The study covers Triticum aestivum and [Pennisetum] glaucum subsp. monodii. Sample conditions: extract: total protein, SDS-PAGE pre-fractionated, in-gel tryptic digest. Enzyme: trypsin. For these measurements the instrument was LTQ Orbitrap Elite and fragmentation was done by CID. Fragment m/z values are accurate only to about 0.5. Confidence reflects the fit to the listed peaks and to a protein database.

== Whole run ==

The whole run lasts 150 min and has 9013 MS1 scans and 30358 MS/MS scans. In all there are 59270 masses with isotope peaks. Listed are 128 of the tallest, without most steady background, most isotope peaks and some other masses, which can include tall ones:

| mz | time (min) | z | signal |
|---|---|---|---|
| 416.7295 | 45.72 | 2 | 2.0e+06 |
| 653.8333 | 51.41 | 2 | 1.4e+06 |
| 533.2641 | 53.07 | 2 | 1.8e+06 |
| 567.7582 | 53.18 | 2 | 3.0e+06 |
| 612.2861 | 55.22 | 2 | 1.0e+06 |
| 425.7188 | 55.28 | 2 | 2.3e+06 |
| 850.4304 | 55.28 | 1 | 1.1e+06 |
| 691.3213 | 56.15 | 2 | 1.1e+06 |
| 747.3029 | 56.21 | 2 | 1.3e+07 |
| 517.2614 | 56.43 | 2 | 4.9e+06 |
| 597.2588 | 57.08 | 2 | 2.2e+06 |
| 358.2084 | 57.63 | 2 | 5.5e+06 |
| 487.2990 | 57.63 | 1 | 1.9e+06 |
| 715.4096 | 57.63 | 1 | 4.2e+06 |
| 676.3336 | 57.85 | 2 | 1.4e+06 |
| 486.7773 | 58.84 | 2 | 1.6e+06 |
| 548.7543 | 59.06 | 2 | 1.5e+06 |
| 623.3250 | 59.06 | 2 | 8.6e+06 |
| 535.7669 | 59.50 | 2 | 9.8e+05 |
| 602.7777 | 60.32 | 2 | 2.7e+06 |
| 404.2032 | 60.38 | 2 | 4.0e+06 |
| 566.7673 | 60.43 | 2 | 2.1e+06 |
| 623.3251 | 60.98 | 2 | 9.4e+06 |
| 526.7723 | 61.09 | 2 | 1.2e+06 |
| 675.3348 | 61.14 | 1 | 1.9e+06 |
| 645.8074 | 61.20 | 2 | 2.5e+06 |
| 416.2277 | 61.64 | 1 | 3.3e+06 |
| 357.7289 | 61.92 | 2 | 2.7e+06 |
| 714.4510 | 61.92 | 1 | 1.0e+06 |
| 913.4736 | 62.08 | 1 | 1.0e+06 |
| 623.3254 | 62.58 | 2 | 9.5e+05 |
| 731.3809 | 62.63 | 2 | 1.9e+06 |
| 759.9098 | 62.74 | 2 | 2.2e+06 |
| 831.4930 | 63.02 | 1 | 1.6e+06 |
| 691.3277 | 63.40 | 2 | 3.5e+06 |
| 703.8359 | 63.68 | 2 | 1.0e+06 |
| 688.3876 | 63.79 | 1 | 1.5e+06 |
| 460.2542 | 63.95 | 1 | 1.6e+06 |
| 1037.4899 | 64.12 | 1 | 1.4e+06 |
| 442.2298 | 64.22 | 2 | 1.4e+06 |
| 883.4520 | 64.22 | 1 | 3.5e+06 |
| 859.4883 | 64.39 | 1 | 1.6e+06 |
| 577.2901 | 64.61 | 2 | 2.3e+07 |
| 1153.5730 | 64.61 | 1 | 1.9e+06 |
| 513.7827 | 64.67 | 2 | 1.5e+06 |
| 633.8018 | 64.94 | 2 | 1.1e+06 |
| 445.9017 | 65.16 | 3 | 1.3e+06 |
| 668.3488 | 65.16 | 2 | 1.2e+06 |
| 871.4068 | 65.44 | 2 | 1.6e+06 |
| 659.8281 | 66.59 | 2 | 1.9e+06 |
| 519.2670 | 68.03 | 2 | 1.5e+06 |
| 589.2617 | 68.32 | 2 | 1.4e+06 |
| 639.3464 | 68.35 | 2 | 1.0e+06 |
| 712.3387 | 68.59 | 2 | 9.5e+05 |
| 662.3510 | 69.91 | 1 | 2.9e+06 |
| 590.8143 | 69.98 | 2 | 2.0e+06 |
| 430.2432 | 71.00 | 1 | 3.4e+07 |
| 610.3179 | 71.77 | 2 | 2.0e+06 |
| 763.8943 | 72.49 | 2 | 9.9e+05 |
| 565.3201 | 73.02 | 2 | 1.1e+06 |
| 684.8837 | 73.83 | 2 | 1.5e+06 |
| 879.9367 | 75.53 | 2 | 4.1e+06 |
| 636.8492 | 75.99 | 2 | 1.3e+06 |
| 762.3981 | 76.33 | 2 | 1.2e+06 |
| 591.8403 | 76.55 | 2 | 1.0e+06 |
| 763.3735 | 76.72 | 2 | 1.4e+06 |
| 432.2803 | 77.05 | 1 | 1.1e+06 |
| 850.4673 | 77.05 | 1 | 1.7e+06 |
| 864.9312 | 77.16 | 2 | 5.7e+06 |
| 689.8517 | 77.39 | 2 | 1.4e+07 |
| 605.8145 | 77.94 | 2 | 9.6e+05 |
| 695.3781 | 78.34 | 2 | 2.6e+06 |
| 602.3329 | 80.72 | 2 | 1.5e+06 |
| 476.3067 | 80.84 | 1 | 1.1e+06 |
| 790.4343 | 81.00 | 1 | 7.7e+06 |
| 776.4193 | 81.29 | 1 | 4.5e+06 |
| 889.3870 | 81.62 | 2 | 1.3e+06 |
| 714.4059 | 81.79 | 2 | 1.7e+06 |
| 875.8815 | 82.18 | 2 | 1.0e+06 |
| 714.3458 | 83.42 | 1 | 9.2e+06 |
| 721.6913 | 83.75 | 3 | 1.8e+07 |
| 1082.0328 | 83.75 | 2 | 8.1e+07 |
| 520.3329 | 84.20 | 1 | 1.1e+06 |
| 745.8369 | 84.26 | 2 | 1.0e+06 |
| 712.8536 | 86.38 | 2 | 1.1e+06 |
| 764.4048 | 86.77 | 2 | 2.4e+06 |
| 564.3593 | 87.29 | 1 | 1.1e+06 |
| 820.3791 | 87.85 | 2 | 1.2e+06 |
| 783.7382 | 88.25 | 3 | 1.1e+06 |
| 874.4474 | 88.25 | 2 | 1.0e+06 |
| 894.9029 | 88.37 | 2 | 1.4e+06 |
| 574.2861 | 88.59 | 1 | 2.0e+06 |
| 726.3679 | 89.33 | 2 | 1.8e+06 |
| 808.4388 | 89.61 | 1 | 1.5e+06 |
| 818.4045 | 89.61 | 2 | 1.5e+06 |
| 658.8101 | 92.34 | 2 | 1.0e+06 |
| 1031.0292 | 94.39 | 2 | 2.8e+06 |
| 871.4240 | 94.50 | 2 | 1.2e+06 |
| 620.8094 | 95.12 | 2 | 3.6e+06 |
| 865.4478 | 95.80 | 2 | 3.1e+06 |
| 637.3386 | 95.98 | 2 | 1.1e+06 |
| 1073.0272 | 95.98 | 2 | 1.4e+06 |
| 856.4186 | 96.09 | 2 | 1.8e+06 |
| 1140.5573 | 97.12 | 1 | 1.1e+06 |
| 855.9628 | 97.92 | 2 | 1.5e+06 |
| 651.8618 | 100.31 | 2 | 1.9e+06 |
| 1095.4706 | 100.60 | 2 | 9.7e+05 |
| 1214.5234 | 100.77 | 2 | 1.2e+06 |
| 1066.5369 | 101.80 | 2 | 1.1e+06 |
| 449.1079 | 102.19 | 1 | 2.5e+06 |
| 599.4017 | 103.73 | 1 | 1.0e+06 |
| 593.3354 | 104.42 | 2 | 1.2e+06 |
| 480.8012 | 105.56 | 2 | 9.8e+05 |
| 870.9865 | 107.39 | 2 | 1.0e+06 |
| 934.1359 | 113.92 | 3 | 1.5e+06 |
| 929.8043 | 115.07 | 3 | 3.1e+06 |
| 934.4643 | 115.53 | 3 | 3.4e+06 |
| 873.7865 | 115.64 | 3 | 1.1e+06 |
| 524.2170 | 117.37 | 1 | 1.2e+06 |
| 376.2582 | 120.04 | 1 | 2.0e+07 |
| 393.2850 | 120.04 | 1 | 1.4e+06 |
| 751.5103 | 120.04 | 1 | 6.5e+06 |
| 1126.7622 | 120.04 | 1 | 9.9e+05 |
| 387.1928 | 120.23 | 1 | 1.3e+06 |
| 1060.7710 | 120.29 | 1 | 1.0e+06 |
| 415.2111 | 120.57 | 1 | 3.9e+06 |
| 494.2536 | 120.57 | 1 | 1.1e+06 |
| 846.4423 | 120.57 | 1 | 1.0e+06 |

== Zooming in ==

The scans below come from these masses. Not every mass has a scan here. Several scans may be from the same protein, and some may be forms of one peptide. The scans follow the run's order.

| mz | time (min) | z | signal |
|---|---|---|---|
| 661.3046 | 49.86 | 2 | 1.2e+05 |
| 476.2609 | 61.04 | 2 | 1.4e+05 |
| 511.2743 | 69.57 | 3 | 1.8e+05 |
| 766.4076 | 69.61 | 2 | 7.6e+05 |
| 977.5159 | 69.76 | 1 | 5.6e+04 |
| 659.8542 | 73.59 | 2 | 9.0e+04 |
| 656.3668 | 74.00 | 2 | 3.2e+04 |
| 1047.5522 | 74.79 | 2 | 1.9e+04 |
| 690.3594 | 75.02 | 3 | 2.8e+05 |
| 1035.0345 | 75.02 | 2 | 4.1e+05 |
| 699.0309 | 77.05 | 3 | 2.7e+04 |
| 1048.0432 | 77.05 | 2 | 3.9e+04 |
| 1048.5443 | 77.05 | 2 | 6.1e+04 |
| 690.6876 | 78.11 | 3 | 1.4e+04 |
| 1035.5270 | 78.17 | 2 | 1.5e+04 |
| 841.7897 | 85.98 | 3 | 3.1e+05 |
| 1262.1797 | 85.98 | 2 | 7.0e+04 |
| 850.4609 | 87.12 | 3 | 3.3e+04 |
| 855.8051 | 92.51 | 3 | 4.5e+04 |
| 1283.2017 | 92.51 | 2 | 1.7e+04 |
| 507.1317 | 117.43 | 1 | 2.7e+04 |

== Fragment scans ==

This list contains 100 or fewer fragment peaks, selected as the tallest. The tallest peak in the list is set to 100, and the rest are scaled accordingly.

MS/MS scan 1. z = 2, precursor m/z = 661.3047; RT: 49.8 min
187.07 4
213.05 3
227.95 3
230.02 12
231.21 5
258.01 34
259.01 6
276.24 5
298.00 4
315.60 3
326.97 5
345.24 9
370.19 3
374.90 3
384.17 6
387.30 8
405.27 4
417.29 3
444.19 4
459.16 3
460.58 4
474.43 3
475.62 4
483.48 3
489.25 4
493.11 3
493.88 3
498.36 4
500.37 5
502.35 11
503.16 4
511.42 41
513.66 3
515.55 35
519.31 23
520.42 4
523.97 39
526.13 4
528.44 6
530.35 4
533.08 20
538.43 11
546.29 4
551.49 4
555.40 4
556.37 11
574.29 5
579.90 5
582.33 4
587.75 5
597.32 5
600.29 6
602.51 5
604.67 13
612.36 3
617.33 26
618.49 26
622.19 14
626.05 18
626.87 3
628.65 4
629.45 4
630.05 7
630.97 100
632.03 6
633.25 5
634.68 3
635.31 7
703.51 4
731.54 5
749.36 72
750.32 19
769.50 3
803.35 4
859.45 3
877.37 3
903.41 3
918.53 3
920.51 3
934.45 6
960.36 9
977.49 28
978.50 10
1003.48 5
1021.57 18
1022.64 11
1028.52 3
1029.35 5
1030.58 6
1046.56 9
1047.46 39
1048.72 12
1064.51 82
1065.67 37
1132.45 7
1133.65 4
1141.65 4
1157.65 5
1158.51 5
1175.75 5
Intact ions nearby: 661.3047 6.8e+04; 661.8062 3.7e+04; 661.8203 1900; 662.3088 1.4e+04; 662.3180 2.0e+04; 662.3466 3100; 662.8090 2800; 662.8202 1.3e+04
Candidate: AWSGK(+43.01)TENEEK
Confidence: good
Protein: a variant or close relative of Fructose-bisphosphate aldolase (FBA13, W5D0E3, Triticum aestivum)
Assigned peaks: a2+ = 230.02 | b2+ = 258.01 | y2+ = 276.24 | b3+ = 345.24 | b4-H2O+ = 384.17 | y3-H2O+ = 387.30 | y3+ = 405.27 | y4+ = 519.31 | y4+ M+1 = 520.42 | b9++ or y9-H2O++ = 523.97 | y9++ = 533.08 | b5-NH3+ = 556.37 | y10++ = 626.05 | y6+ = 749.36 | y6+ M+1 = 750.32 | b7+ = 803.35 | y7-NH3+ = 903.41 | y7+ = 920.51 | y8-NH3+ = 960.36 | y8+ = 977.49 | y8+ M+1 = 978.50 | b9-H2O+ = 1028.52 | b9+ = 1046.56 | y9-NH3+ = 1047.46 | y9+ = 1064.51 | y9+ M+1 = 1065.67

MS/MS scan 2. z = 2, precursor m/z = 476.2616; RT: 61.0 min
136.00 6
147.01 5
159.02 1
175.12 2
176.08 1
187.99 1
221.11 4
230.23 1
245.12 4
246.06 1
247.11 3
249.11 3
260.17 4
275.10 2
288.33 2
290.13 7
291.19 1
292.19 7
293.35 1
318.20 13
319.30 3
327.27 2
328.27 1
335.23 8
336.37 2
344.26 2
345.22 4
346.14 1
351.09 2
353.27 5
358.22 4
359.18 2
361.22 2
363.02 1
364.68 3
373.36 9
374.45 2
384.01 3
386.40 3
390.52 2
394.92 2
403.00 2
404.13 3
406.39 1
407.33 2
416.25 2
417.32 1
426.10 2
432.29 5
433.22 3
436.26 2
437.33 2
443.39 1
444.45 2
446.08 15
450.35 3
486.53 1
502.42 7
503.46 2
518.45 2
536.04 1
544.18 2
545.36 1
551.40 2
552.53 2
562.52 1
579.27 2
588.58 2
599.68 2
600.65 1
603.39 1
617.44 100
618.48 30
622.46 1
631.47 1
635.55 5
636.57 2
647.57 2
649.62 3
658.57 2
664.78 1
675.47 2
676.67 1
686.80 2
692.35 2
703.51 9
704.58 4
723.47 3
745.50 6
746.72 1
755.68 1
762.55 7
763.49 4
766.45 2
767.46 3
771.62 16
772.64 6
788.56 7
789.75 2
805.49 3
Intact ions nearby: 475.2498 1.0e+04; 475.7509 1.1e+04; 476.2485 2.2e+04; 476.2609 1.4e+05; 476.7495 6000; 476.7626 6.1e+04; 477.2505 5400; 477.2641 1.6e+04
Candidate: YK(+43.01)DELIK
Confidence: good
Protein: Fructose-bisphosphate aldolase (FBA13, W5D0E3, Triticum aestivum)
Assigned peaks: y2+ = 260.17 | b2-NH3+ = 318.20 | b2+ = 335.23 | y3+ = 373.36 | y3+ M+1 = 374.45 | b3-H2O+ = 432.29 | b3+ = 450.35 | y4+ = 502.42 | y4+ M+1 = 503.46 | b4+ = 579.27 | y5+ = 617.44 | y5+ M+1 = 618.48 | b5-NH3+ = 675.47 | b5+ = 692.35 | y6-NH3+ = 771.62 | y6-NH3+ M+1 = 772.64 | y6+ = 788.56 | y6+ M+1 = 789.75 | b6+ = 805.49

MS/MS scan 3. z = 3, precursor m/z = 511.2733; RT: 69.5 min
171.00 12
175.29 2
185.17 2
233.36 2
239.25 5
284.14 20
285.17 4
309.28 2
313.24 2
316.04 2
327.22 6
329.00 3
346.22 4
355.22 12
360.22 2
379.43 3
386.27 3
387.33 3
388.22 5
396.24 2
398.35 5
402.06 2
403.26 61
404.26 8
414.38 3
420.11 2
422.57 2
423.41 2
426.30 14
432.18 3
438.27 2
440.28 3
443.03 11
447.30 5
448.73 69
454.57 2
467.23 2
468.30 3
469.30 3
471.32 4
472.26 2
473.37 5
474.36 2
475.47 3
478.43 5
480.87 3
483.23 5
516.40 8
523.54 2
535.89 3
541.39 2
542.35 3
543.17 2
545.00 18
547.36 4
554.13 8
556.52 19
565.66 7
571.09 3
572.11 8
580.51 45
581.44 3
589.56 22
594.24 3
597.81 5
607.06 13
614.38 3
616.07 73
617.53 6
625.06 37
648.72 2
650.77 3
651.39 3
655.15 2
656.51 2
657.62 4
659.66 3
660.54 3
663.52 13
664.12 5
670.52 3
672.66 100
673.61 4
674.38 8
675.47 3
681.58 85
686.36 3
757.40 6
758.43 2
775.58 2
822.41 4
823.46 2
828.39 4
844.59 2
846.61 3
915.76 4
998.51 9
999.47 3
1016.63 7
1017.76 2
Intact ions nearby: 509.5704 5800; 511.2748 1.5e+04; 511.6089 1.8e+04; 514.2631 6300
Candidate: GILAADESTGTIGK(+43.01)R
Confidence: good
Protein: Fructose-bisphosphate aldolase (FBA13, W5D0E3, Triticum aestivum)
Assigned peaks: b2+ = 171.00 | b3+ = 284.14 | y2+ = 346.22 | b4+ = 355.22 | y3+ = 403.26 | y3+ M+1 = 404.26 | b5+ = 426.30 | y4+ = 516.40 | b6+ = 541.39 | y10-H2O++ = 545.00 | y10++ = 554.13 | b12-H2O++ = 556.52 | y11-H2O++ = 580.51 | y11++ = 589.56 | y12++ = 625.06 | y6+ = 674.38 | y6+ M+1 = 675.47 | y13++ = 681.58 | b8+ = 757.40 | b11-H2O+ = 998.51 | b11-H2O+ M+1 = 999.47

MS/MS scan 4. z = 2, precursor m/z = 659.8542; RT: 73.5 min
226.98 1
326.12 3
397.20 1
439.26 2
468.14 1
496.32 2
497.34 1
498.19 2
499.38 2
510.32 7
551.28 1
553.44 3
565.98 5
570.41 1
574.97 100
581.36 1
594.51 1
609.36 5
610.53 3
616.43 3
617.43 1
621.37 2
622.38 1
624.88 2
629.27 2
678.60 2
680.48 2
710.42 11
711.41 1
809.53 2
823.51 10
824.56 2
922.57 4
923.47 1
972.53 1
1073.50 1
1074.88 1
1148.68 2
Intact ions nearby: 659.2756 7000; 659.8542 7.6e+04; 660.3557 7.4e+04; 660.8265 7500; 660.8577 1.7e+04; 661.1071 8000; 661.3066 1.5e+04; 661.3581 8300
Candidate: VAPEVIAEYTAR
Confidence: firm
Protein: a variant or close relative of Fructose-bisphosphate aldolase (FBA13, W5D0E3, Triticum aestivum)
Assigned peaks: y4+ = 510.32 | y10-H2O++ = 565.98 | y10++ = 574.97 | b6+ = 609.36 | b7+ = 680.48 | y6+ = 710.42 | y6+ M+1 = 711.41 | b8+ = 809.53 | y7+ = 823.51 | y7+ M+1 = 824.56 | y8+ = 922.57 | y8+ M+1 = 923.47 | b9+ = 972.53 | y10+ = 1148.68

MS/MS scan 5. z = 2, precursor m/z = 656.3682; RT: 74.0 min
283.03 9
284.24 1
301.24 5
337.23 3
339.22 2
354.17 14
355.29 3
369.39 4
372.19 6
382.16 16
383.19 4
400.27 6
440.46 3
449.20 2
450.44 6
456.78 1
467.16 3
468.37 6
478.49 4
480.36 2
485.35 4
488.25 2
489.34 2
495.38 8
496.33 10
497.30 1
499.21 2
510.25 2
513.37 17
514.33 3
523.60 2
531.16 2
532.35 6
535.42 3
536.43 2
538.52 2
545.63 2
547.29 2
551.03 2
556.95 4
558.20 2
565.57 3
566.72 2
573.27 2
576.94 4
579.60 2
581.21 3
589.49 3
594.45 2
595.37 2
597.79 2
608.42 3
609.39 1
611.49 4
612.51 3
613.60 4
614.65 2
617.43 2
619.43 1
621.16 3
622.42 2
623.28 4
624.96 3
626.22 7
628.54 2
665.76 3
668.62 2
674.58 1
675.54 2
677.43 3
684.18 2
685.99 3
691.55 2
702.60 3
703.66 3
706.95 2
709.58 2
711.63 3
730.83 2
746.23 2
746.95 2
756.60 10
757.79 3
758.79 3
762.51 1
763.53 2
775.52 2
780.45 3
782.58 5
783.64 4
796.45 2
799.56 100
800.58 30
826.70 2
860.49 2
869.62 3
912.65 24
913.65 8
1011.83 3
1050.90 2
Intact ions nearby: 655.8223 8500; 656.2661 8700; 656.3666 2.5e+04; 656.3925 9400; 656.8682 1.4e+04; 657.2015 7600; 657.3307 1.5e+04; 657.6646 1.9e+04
Candidate: EGNVLPGIK(+43.01)VDK
Confidence: fair
Other contenders: EGNVLPGIKVDK(+43.01) (speculative)
Positional isomers that this scan does not fully resolve.
Protein: Fructose-bisphosphate aldolase (FBA13, W5D0E3, Triticum aestivum)
Assigned peaks (best match): b3+ = 301.24 | a4+ = 372.19 | b4-H2O+ = 382.16 | b4+ = 400.27 | a5+ = 485.35 | b5-H2O+ = 495.38 | b5-NH3+ = 496.33 | b5-NH3+ M+1 = 497.30 | b5+ = 513.37 | y4+ = 532.35 | b8+ = 780.45 | y7+ = 799.56 | y7+ M+1 = 800.58 | y8+ = 912.65 | y8+ M+1 = 913.65

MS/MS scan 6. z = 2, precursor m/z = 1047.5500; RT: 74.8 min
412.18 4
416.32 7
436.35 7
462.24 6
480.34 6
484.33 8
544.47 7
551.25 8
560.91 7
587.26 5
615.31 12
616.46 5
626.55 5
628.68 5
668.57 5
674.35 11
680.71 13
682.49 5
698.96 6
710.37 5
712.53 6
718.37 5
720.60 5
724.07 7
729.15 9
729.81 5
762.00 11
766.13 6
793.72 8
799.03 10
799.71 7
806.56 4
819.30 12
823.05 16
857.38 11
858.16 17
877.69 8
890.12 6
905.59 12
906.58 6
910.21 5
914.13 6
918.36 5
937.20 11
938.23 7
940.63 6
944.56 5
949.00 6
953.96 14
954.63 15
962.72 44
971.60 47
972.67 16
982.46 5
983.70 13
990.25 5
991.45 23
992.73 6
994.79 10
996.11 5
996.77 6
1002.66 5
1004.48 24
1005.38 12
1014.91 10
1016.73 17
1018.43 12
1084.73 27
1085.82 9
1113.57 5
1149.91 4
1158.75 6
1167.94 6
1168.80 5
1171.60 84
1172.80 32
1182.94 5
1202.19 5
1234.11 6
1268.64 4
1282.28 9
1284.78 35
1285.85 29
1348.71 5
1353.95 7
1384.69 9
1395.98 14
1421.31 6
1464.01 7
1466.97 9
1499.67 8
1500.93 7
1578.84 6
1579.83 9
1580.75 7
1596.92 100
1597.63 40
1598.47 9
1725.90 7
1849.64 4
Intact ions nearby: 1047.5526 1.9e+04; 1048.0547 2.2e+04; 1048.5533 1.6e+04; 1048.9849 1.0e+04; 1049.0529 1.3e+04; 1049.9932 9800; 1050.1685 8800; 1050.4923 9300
Candidate: IGPTEPSQLSINQNAQGLAR
Confidence: firm
Protein: a variant or close relative of Fructose-bisphosphate aldolase (FBA13, W5D0E3, Triticum aestivum)
Assigned peaks: y4+ = 416.32 | b5-H2O+ = 480.34 | y5+ = 544.47 | y6+ = 615.31 | y6+ M+1 = 616.46 | b7+ = 682.49 | y7-NH3+ = 712.53 | y15++ = 799.03 | y8+ = 857.38 | b9-H2O+ = 905.59 | y17++ = 914.13 | y9-NH3+ = 954.63 | y18++ = 962.72 | y9+ = 971.60 | y9+ M+1 = 972.67 | y19++ = 991.45 | y10+ = 1084.73 | y10+ M+1 = 1085.82 | y11+ = 1171.60 | y11+ M+1 = 1172.80 | y12+ = 1284.78 | y12+ M+1 = 1285.85 | b13-NH3+ = 1348.71 | y15-H2O+ = 1578.84 | y15-NH3+ = 1579.83 | y15-NH3+ M+1 = 1580.75 | y15+ = 1596.92 | y16+ = 1725.90

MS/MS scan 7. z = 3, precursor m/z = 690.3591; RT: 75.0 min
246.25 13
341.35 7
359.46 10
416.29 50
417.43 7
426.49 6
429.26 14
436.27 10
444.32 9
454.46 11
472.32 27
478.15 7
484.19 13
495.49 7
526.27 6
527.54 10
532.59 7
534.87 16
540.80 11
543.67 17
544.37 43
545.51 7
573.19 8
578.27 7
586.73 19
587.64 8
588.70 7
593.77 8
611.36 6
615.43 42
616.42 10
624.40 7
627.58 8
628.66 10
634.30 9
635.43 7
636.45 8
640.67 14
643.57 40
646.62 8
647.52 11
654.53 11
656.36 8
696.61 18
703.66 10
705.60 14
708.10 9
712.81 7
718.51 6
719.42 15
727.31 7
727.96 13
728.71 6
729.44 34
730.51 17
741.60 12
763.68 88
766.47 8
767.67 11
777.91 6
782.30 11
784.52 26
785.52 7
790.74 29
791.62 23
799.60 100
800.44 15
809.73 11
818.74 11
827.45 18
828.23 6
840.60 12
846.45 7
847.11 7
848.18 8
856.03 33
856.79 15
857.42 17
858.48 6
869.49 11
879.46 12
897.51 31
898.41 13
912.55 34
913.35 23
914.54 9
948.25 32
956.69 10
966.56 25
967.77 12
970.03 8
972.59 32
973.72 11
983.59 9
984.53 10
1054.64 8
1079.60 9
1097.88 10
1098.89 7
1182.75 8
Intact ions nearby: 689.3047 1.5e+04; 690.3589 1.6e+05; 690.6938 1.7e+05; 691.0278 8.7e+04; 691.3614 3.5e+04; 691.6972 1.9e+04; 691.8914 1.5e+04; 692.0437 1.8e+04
Candidate: IGATEPSQLSIDQNAQGLAR
Confidence: firm
Protein: a variant or close relative of Fructose-bisphosphate aldolase (FBA13, W5D0E3, Triticum aestivum)
Assigned peaks: y2+ = 246.25 | y3-H2O+ = 341.35 | y4+ = 416.29 | y4+ M+1 = 417.43 | y8++ = 429.26 | a5+ = 444.32 | b5+ = 472.32 | y5-H2O+ = 526.27 | y10++ = 543.67 | y5+ = 544.37 | y5+ M+1 = 545.51 | y6+ = 615.43 | y6+ M+1 = 616.42 | y12++ = 643.57 | b7+ = 656.36 | b14++ = 727.96 | y7+ = 729.44 | y7+ M+1 = 730.51 | b15++ = 763.68 | b8-H2O+ = 766.47 | b8+ = 784.52 | b8+ M+1 = 785.52 | y15++ = 799.60 | b16++ = 827.45 | b17-H2O++ = 847.11 | b17++ = 856.03 | y8+ = 857.42 | y8+ M+1 = 858.48 | a9+ = 869.49 | b9-H2O+ = 879.46 | b9+ = 897.51 | b9+ M+1 = 898.41 | b18++ = 912.55 | b19++ = 948.25 | b10-H2O+ = 966.56 | y9+ = 972.59 | y9+ M+1 = 973.72 | b10+ = 984.53 | b11-H2O+ = 1079.60

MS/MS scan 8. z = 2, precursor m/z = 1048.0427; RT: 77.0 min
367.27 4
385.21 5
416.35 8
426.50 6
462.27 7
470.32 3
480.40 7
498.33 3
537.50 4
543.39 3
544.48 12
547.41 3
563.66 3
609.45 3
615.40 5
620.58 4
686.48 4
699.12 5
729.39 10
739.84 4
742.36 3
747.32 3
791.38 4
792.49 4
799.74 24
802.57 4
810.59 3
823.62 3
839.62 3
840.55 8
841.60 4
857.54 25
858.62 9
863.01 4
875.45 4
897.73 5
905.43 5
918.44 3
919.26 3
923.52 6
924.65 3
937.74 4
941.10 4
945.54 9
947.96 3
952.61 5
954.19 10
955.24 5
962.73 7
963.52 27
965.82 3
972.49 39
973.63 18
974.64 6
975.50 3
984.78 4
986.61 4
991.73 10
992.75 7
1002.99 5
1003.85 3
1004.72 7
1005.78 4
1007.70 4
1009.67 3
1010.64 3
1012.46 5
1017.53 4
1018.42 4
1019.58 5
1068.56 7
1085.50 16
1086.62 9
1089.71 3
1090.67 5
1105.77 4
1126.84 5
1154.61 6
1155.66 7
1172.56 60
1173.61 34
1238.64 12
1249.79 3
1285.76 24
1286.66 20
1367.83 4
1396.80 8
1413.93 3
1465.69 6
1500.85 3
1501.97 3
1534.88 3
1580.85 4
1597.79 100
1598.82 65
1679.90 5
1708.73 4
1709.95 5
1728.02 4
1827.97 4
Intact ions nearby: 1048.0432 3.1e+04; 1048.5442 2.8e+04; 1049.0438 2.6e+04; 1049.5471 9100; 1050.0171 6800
Candidate: IGPTEPSQLSIDQNAQGLAR
Confidence: firm
Protein: a variant or close relative of Fructose-bisphosphate aldolase (FBA13, W5D0E3, Triticum aestivum)
Assigned peaks: y4+ = 416.35 | a5+ = 470.32 | b5-H2O+ = 480.40 | b5+ = 498.33 | y5+ = 544.48 | y6+ = 615.40 | y7+ = 729.39 | y15++ = 799.74 | b8+ = 810.59 | y8-NH3+ = 840.55 | y8-NH3+ M+1 = 841.60 | y8+ = 857.54 | y8+ M+1 = 858.62 | b9+ = 923.52 | b9+ M+1 = 924.65 | y18-H2O++ = 954.19 | y9+ = 972.49 | y9+ M+1 = 973.63 | y19++ = 991.73 | b10+ = 1010.64 | y10-NH3+ = 1068.56 | y10+ = 1085.50 | y10+ M+1 = 1086.62 | y11-H2O+ = 1154.61 | y11-NH3+ = 1155.66 | y11+ = 1172.56 | y11+ M+1 = 1173.61 | b12+ = 1238.64 | y12+ = 1285.76 | y12+ M+1 = 1286.66 | y13-NH3+ = 1396.80 | y14+ = 1500.85 | y14+ M+1 = 1501.97 | b15-NH3+ = 1534.88 | y15-NH3+ = 1580.85 | y15+ = 1597.79 | y15+ M+1 = 1598.82 | b16+ = 1679.90 | y17+ = 1827.97

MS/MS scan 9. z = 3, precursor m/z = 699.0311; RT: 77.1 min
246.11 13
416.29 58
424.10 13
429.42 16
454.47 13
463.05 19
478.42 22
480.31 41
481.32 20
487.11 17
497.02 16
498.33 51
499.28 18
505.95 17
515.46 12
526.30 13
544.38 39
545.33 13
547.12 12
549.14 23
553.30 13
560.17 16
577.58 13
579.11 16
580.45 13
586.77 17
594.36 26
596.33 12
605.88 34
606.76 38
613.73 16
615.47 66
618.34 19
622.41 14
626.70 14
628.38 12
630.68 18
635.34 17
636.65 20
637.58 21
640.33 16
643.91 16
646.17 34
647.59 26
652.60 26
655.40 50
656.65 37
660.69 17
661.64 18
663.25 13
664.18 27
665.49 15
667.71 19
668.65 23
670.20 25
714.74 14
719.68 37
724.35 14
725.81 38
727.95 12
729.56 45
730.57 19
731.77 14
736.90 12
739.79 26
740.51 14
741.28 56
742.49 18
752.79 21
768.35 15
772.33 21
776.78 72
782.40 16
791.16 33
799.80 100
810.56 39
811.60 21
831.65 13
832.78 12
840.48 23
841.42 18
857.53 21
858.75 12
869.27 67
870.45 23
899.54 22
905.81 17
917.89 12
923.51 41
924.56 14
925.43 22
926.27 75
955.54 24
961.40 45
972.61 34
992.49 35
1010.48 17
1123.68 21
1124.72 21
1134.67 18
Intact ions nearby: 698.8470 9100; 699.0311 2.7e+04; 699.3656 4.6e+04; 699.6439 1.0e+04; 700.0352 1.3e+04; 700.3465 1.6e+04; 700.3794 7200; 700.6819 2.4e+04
The same neutral mass as scan 8, in a different charge state and at about the same time. The peaks in common include that scan's b9+, y4+, y5+, y6+, y7+, y8+, y9+ and y15++.
Candidate: IGPTEPSQLSIDQNAQGLAR
Confidence: firm
Protein: a variant or close relative of Fructose-bisphosphate aldolase (FBA13, W5D0E3, Triticum aestivum)
Assigned peaks: y4+ = 416.29 | b5-H2O+ = 480.31 | b5+ = 498.33 | b5+ M+1 = 499.28 | b10++ = 505.95 | y5+ = 544.38 | y5+ M+1 = 545.33 | y6+ = 615.47 | y7+ = 729.56 | y7+ M+1 = 730.57 | b14++ = 741.28 | b15++ = 776.78 | y15++ = 799.80 | b8+ = 810.56 | b8+ M+1 = 811.60 | b16++ or y8-NH3+ = 840.48 | y8+ = 857.53 | b17++ = 869.27 | b9+ = 923.51 | b9+ M+1 = 924.56 | y9-NH3+ = 955.54 | b19++ = 961.40 | y9+ = 972.61 | b11+ = 1123.68

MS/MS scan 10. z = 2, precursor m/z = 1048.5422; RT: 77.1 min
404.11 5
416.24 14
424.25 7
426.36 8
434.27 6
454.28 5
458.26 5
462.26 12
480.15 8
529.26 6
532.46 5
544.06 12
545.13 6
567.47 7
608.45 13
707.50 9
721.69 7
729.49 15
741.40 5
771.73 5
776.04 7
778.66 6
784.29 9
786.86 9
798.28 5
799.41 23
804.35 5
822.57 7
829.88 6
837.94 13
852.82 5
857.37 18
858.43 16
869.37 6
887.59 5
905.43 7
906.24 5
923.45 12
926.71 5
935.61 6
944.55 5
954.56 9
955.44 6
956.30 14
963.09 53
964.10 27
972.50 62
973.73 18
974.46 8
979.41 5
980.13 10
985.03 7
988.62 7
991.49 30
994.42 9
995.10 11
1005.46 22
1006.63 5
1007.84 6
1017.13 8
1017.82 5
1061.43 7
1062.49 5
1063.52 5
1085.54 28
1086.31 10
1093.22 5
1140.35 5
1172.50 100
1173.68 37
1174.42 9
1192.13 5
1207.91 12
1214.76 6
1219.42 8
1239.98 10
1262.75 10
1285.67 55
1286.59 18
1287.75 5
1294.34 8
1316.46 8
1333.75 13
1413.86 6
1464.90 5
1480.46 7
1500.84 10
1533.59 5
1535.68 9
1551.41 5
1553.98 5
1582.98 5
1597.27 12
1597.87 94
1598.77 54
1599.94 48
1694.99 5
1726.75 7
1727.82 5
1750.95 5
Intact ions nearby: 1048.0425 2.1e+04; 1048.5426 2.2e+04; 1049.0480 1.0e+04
Candidate: IGPTEPSQLSIDQNAQGLAR as its M+1 isotope
Confidence: firm
Protein: a variant or close relative of Fructose-bisphosphate aldolase (FBA13, W5D0E3, Triticum aestivum)
Assigned peaks: y4+ = 416.24 | b5-H2O+ = 480.15 | y13++ = 707.50 | y7+ = 729.49 | y15++ = 799.41 | y8+ = 857.37 | b9-H2O+ = 905.43 | b9-H2O+ M+1 = 906.24 | b9+ = 923.45 | y18++ = 963.09 | y9+ = 972.50 | y19++ = 991.49 | y10+ = 1085.54 | y11+ = 1172.50 | y11+ M+1 = 1173.68 | y12+ = 1285.67 | y12+ M+1 = 1286.59 | y13+ = 1413.86 | y14+ = 1500.84 | y15+ = 1597.87 | y15+ M+1 = 1598.77

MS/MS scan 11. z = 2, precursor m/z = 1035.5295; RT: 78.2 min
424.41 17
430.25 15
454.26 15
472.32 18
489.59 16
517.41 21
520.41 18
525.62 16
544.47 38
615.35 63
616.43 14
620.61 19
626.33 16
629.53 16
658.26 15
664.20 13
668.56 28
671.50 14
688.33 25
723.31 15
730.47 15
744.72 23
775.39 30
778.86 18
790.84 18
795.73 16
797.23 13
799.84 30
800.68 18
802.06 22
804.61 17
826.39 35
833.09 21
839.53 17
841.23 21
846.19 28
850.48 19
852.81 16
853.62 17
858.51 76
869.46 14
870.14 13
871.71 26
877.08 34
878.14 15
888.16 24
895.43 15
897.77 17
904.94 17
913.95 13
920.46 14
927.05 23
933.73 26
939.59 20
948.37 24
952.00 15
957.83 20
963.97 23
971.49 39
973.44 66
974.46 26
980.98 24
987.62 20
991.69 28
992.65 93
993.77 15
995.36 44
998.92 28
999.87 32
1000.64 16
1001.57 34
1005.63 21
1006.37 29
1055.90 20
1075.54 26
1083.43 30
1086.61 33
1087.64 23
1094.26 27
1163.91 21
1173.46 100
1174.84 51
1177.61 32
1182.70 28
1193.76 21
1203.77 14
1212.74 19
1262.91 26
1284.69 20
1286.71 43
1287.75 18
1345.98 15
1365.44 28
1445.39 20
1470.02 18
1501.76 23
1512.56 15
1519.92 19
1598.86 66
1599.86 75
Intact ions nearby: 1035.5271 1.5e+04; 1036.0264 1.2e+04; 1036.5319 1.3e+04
Relative to scan 7, the neutral mass is about 0.99 Da heavier. Recurring here: that scan's b5+, y5+, y6+ and y15++.
Candidate: IGATEPSQLSIDQN(+0.98)AQGLAR
Confidence: good
Protein: a variant or close relative of Fructose-bisphosphate aldolase (FBA13, W5D0E3, Triticum aestivum)
Assigned peaks: b5-H2O+ = 454.26 | b5+ = 472.32 | y5+ = 544.47 | y6+ = 615.35 | y6+ M+1 = 616.43 | y7+ = 730.47 | y15++ = 799.84 | y8+ = 858.51 | a9+ = 869.46 | y9+ = 973.44 | y9+ M+1 = 974.46 | y10+ = 1086.61 | y10+ M+1 = 1087.64 | y11+ = 1173.46 | b12+ = 1212.74 | y12+ = 1286.71 | y12+ M+1 = 1287.75 | y14+ = 1501.76 | y15+ = 1598.86 | y15+ M+1 = 1599.86

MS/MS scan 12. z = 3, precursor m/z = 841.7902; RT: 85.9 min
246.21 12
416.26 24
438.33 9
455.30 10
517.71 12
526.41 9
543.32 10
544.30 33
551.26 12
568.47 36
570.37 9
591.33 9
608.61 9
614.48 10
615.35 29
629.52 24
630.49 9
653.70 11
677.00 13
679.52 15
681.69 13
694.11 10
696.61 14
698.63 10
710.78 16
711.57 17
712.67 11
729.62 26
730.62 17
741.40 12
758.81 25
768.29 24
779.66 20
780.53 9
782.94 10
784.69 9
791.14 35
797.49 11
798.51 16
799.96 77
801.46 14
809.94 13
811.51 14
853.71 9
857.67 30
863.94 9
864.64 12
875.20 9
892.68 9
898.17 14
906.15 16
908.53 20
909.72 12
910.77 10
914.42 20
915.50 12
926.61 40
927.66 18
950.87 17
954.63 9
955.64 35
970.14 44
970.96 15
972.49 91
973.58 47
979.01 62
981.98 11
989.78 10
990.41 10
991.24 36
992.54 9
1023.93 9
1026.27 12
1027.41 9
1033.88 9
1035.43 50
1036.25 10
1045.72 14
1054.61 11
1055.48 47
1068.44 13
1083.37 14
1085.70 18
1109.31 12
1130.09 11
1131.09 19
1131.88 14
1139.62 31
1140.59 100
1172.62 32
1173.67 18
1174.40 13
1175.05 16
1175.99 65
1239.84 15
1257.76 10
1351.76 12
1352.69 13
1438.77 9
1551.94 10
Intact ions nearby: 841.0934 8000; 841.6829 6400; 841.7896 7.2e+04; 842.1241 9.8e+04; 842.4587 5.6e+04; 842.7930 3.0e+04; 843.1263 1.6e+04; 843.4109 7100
Against scan 7, this peptide measures about 454.29 Da heavier. The peaks in common include scan 7's y2+, y4+, y5+, y6+, y8+, y9+ and y10++. Moved by the same mass, divided by the ion's charge: that scan's b5+ to 926.61 (b9+ here), b9+ to 1351.76 (b13+ here), b10+ to 1438.77 (b14+ here), b16++ to 1054.61 (b20++ here), b17++ to 1083.37 (b21++ here).
Candidate: AVLK(+43.01)IGATEPSQLSIDQNAQGLAR
Confidence: fair
Other contenders: (+43.01)-AVLKIGATEPSQLSIDQNAQGLAR (speculative)
Positional isomers that this scan does not fully resolve.
Protein: a variant or close relative of Fructose-bisphosphate aldolase (FBA13, W5D0E3, Triticum aestivum)
Assigned peaks (best match): y2+ = 246.21 | y4+ = 416.26 | b4-NH3+ = 438.33 | b4+ = 455.30 | y10++ = 543.32 | y5+ = 544.30 | b5+ = 568.47 | y6+ = 615.35 | b7+ = 696.61 | b8+ = 797.49 | y8+ = 857.67 | y16++ = 863.94 | b17++ = 898.17 | b9-H2O+ = 908.53 | b9-H2O+ M+1 = 909.72 | y17++ = 914.42 | b9+ = 926.61 | b9+ M+1 = 927.66 | y9+ = 972.49 | y9+ M+1 = 973.58 | y20++ = 1035.43 | b20-H2O++ = 1045.72 | b20++ = 1054.61 | b21++ = 1083.37 | y10+ = 1085.70 | b22++ = 1139.62 | y11+ = 1172.62 | y11+ M+1 = 1173.67 | b23++ = 1175.05 | b13+ = 1351.76 | b14+ = 1438.77 | b15+ = 1551.94

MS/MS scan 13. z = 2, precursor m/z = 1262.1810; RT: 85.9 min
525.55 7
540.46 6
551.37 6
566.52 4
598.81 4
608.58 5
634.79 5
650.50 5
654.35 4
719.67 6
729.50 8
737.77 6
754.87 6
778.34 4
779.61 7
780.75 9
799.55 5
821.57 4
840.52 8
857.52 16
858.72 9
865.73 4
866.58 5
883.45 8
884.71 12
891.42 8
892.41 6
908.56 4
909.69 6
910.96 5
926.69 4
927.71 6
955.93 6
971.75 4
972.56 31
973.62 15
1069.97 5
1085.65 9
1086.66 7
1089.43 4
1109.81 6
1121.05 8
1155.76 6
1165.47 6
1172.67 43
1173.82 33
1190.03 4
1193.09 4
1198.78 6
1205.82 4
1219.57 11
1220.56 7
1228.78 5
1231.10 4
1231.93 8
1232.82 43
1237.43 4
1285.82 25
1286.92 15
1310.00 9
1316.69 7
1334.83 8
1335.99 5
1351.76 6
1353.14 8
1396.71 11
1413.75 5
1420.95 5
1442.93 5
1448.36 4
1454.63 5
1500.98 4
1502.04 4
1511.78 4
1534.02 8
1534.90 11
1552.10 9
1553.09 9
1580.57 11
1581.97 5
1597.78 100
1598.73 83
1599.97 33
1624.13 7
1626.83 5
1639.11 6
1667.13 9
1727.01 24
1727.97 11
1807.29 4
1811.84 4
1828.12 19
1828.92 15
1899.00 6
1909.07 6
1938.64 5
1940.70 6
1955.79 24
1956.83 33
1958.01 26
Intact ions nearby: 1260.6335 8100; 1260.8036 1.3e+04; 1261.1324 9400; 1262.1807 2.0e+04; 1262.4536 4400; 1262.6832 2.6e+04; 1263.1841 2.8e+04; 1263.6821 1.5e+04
Relative to scan 7, this peptide measures about 454.29 Da heavier. Recurring here: that scan's y7+, y8+, y9+ and y15++. Shifted by that mass: that scan's b5+ to 926.69 (b9+ here), b9+ to 1351.76 (b13+ here).
Candidate: AVLK(+43.01)IGATEPSQLSIDQNAQGLAR
Confidence: fair
Other contenders: (+43.01)-AVLKIGATEPSQLSIDQNAQGLAR (speculative)
Positional isomers that this scan does not fully resolve.
Protein: a variant or close relative of Fructose-bisphosphate aldolase (FBA13, W5D0E3, Triticum aestivum)
Assigned peaks (best match): a5+ = 540.46 | b5-NH3+ = 551.37 | b6-NH3+ = 608.58 | y7+ = 729.50 | b8-H2O+ = 779.61 | b8-NH3+ = 780.75 | y15++ = 799.55 | y8-NH3+ = 840.52 | y8+ = 857.52 | y8+ M+1 = 858.72 | b9-H2O+ = 908.56 | b9-NH3+ = 909.69 | b9+ = 926.69 | y9+ = 972.56 | y9+ M+1 = 973.62 | y10+ = 1085.65 | y10+ M+1 = 1086.66 | y11+ = 1172.67 | y11+ M+1 = 1173.82 | y12+ = 1285.82 | y12+ M+1 = 1286.92 | b13-NH3+ = 1334.83 | b13-NH3+ M+1 = 1335.99 | b13+ = 1351.76 | y13-NH3+ = 1396.71 | y13+ = 1413.75 | b14-H2O+ = 1420.95 | y14+ = 1500.98 | y14+ M+1 = 1502.04 | b15-H2O+ = 1534.02 | b15-NH3+ = 1534.90 | b15+ = 1552.10 | b15+ M+1 = 1553.09 | y15+ = 1597.78 | y15+ M+1 = 1598.73 | b16+ = 1667.13 | y16+ = 1727.01 | y16+ M+1 = 1727.97 | y17+ = 1828.12 | y18+ = 1899.00 | b18+ = 1909.07 | y19+ = 1955.79

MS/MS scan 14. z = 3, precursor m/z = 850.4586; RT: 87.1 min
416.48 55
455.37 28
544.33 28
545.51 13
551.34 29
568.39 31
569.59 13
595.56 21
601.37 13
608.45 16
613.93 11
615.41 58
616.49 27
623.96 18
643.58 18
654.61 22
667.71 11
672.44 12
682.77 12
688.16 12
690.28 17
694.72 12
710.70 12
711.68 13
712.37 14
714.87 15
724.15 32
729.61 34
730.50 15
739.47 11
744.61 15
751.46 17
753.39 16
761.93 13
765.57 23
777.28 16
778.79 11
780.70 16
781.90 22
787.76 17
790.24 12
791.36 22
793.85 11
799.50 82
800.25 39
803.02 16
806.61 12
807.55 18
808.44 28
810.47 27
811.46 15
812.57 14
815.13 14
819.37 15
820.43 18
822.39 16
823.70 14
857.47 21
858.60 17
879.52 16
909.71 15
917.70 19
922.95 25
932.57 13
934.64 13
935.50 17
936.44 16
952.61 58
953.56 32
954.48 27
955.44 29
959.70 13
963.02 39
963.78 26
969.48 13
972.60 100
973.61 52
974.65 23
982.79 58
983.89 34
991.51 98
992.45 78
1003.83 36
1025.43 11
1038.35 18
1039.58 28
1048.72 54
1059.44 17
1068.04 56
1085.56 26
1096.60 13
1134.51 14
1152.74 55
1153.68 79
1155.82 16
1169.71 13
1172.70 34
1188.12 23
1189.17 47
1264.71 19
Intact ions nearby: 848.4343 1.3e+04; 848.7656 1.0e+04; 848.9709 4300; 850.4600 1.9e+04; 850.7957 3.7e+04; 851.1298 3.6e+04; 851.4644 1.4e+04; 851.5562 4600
Relative to scan 9, the neutral mass is about 454.28 Da heavier. Recurring here: that scan's y4+, y5+, y6+, y7+, y8+, y9+ and y15++. Shifted by that mass, divided by the ion's charge: scan 9's b5+ to 952.61 (b9+ here), b8+ to 1264.71 (b12+ here), b15++ to 1003.83 (b19++ here).
Candidate: AVLK(+43.01)IGPTEPSQLSIDQNAQGLAR
Confidence: good
Other contenders: (+43.01)-AVLKIGPTEPSQLSIDQNAQGLAR (speculative)
Positional isomers that this scan does not fully resolve.
Protein: a variant or close relative of Fructose-bisphosphate aldolase (FBA13, W5D0E3, Triticum aestivum)
Assigned peaks (best match): y4+ = 416.48 | b4+ = 455.37 | y5+ = 544.33 | y5+ M+1 = 545.51 | b5+ = 568.39 | b6-NH3+ = 608.45 | y6+ = 615.41 | y6+ M+1 = 616.49 | y12++ = 643.58 | b14-H2O++ = 724.15 | y7+ = 729.61 | y7+ M+1 = 730.50 | y15++ = 799.50 | b8-NH3+ = 806.61 | y8+ = 857.47 | b9-H2O+ = 934.64 | b9+ = 952.61 | b9+ M+1 = 953.56 | y18++ = 963.02 | y9+ = 972.60 | y9+ M+1 = 973.61 | y19++ = 991.51 | b19++ = 1003.83 | b20++ = 1068.04 | y10+ = 1085.56 | b22++ = 1152.74 | y11+ = 1172.70 | b12+ = 1264.71

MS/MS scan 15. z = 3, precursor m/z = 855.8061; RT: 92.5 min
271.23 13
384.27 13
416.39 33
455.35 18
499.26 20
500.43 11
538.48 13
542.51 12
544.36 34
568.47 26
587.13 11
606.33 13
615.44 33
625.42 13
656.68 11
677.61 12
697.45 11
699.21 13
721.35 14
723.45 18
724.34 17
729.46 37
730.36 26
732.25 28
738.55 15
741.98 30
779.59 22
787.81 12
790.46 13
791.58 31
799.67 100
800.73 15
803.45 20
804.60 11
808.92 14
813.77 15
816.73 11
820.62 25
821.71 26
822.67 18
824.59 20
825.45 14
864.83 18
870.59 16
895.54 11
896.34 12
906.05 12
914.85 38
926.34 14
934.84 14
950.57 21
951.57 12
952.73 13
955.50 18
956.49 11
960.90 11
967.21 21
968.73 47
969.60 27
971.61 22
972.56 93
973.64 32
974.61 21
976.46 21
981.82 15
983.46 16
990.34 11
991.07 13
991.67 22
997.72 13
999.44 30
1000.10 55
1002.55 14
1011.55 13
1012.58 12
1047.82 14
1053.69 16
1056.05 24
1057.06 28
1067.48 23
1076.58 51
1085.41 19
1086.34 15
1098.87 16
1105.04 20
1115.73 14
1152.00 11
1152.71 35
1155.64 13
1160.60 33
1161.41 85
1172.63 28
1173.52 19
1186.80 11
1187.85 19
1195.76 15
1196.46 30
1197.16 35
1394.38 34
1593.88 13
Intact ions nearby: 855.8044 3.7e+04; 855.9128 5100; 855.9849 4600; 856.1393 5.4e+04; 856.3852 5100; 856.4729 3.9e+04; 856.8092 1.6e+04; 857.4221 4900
Candidate: AVLK(+43.01)IGLTEPSQLSIDQNAQGLAR
Confidence: fair
Other contenders: (+43.01)-AVLKIGLTEPSQLSIDQNAQGLAR (speculative)
Positional isomers that this scan does not fully resolve.
Protein: Fructose-bisphosphate aldolase (FBA13, W5D0E3, Triticum aestivum)
Assigned peaks (best match): y4+ = 416.39 | b4+ = 455.35 | y5+ = 544.36 | b5+ = 568.47 | y6+ = 615.44 | b6+ = 625.42 | b13++ = 697.45 | y7+ = 729.46 | b7+ = 738.55 | y14-H2O++ = 741.98 | y15++ = 799.67 | y17++ = 914.85 | y9-NH3+ = 955.50 | y9-NH3+ M+1 = 956.49 | b18-H2O++ = 967.21 | b9+ = 968.73 | b9+ M+1 = 969.60 | y9+ = 972.56 | y9+ M+1 = 973.64 | b19++ = 1011.55 | y20++ = 1056.05 | b11+ = 1152.71 | y11-NH3+ = 1155.64 | b22++ = 1160.60 | y11+ = 1172.63 | y11+ M+1 = 1173.52 | b23++ = 1196.46 | b15+ = 1593.88

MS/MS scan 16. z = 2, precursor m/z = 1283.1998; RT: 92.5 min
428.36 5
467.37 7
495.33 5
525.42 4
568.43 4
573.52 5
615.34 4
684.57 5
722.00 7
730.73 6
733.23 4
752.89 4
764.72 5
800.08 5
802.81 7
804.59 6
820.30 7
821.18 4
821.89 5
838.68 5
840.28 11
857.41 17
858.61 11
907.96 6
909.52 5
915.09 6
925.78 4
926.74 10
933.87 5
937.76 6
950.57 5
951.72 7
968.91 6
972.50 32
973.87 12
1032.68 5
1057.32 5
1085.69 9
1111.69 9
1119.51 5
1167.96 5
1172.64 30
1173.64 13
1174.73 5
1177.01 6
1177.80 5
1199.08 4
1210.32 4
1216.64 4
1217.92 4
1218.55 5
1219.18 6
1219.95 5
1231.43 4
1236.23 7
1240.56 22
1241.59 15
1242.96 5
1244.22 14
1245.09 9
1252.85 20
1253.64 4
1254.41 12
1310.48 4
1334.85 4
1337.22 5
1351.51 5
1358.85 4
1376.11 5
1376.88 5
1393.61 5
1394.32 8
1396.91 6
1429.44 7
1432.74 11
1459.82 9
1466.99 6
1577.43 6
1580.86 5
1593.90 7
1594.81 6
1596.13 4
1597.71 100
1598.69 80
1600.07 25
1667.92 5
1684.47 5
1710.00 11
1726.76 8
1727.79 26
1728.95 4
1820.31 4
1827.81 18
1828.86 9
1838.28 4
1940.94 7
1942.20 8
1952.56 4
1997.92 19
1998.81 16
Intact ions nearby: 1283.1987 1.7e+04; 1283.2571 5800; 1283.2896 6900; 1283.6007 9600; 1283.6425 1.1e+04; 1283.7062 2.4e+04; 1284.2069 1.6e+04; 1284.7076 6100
Candidate: AVLK(+43.01)IGLTEPSQLSIDQNAQGLAR
Confidence: speculative
Protein: Fructose-bisphosphate aldolase (FBA13, W5D0E3, Triticum aestivum), if the peptide is right
Assigned peaks: b5+ = 568.43 | y6+ = 615.34 | y8-NH3+ = 840.28 | y8+ = 857.41 | b9-H2O+ = 950.57 | y9+ = 972.50 | y10+ = 1085.69 | y11+ = 1172.64 | y11+ M+1 = 1173.64 | b13-NH3+ = 1376.88 | b13+ = 1393.61 | y15-NH3+ = 1580.86 | b15+ = 1593.90 | b15+ M+1 = 1594.81 | y15+ = 1597.71 | y15+ M+1 = 1598.69 | y16+ = 1726.76 | y17+ = 1827.81 | y17+ M+1 = 1828.86 | y18+ = 1940.94 | y19+ = 1997.92 | y19+ M+1 = 1998.81

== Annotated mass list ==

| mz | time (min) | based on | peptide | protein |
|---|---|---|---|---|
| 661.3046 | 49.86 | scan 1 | AWSGK(+43.01)TENEEK | a variant or close relative of FBA13 |
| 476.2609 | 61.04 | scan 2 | YK(+43.01)DELIK | FBA13 |
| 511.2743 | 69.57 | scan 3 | GILAADESTGTIGK(+43.01)R | FBA13 |
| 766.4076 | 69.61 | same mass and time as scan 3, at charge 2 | GILAADESTGTIGK(+43.01)R | FBA13 |
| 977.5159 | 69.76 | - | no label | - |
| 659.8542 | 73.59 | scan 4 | VAPEVIAEYTAR | a variant or close relative of FBA13 |
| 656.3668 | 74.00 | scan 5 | EGNVLPGIK(+43.01)VDK (site uncertain) | FBA13 |
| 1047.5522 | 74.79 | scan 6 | IGPTEPSQLSINQNAQGLAR | a variant or close relative of FBA13 |
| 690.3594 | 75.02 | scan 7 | IGATEPSQLSIDQNAQGLAR | a variant or close relative of FBA13 |
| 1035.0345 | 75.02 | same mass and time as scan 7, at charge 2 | IGATEPSQLSIDQNAQGLAR | a variant or close relative of FBA13 |
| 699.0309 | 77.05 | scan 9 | IGPTEPSQLSIDQNAQGLAR | a variant or close relative of FBA13 |
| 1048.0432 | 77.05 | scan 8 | IGPTEPSQLSIDQNAQGLAR | a variant or close relative of FBA13 |
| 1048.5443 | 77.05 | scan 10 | IGPTEPSQLSIDQNAQGLAR as its M+1 isotope | a variant or close relative of FBA13 |
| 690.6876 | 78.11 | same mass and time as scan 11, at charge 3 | IGATEPSQLSIDQN(+0.98)AQGLAR | a variant or close relative of FBA13 |
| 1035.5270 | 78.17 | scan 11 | IGATEPSQLSIDQN(+0.98)AQGLAR | a variant or close relative of FBA13 |
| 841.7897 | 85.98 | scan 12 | AVLK(+43.01)IGATEPSQLSIDQNAQGLAR (site uncertain) | a variant or close relative of FBA13 |
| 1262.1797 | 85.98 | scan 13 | AVLK(+43.01)IGATEPSQLSIDQNAQGLAR (site uncertain) | a variant or close relative of FBA13 |
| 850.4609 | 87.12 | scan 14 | AVLK(+43.01)IGPTEPSQLSIDQNAQGLAR (site uncertain) | a variant or close relative of FBA13 |
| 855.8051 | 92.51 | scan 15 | AVLK(+43.01)IGLTEPSQLSIDQNAQGLAR (site uncertain) | FBA13 |
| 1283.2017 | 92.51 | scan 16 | AVLK(+43.01)IGLTEPSQLSIDQNAQGLAR (only a guess) | FBA13, if the peptide is right |
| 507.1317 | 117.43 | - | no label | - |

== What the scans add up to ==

- Scans 1, 2, 3, 4, 5, 6, 7, 8, 9, 10, 11, 12, 13, 14 and 15: 11 peptides of Fructose-bisphosphate aldolase (FBA13, W5D0E3, Triticum aestivum) or of its close relatives. Scan 16 may belong here too.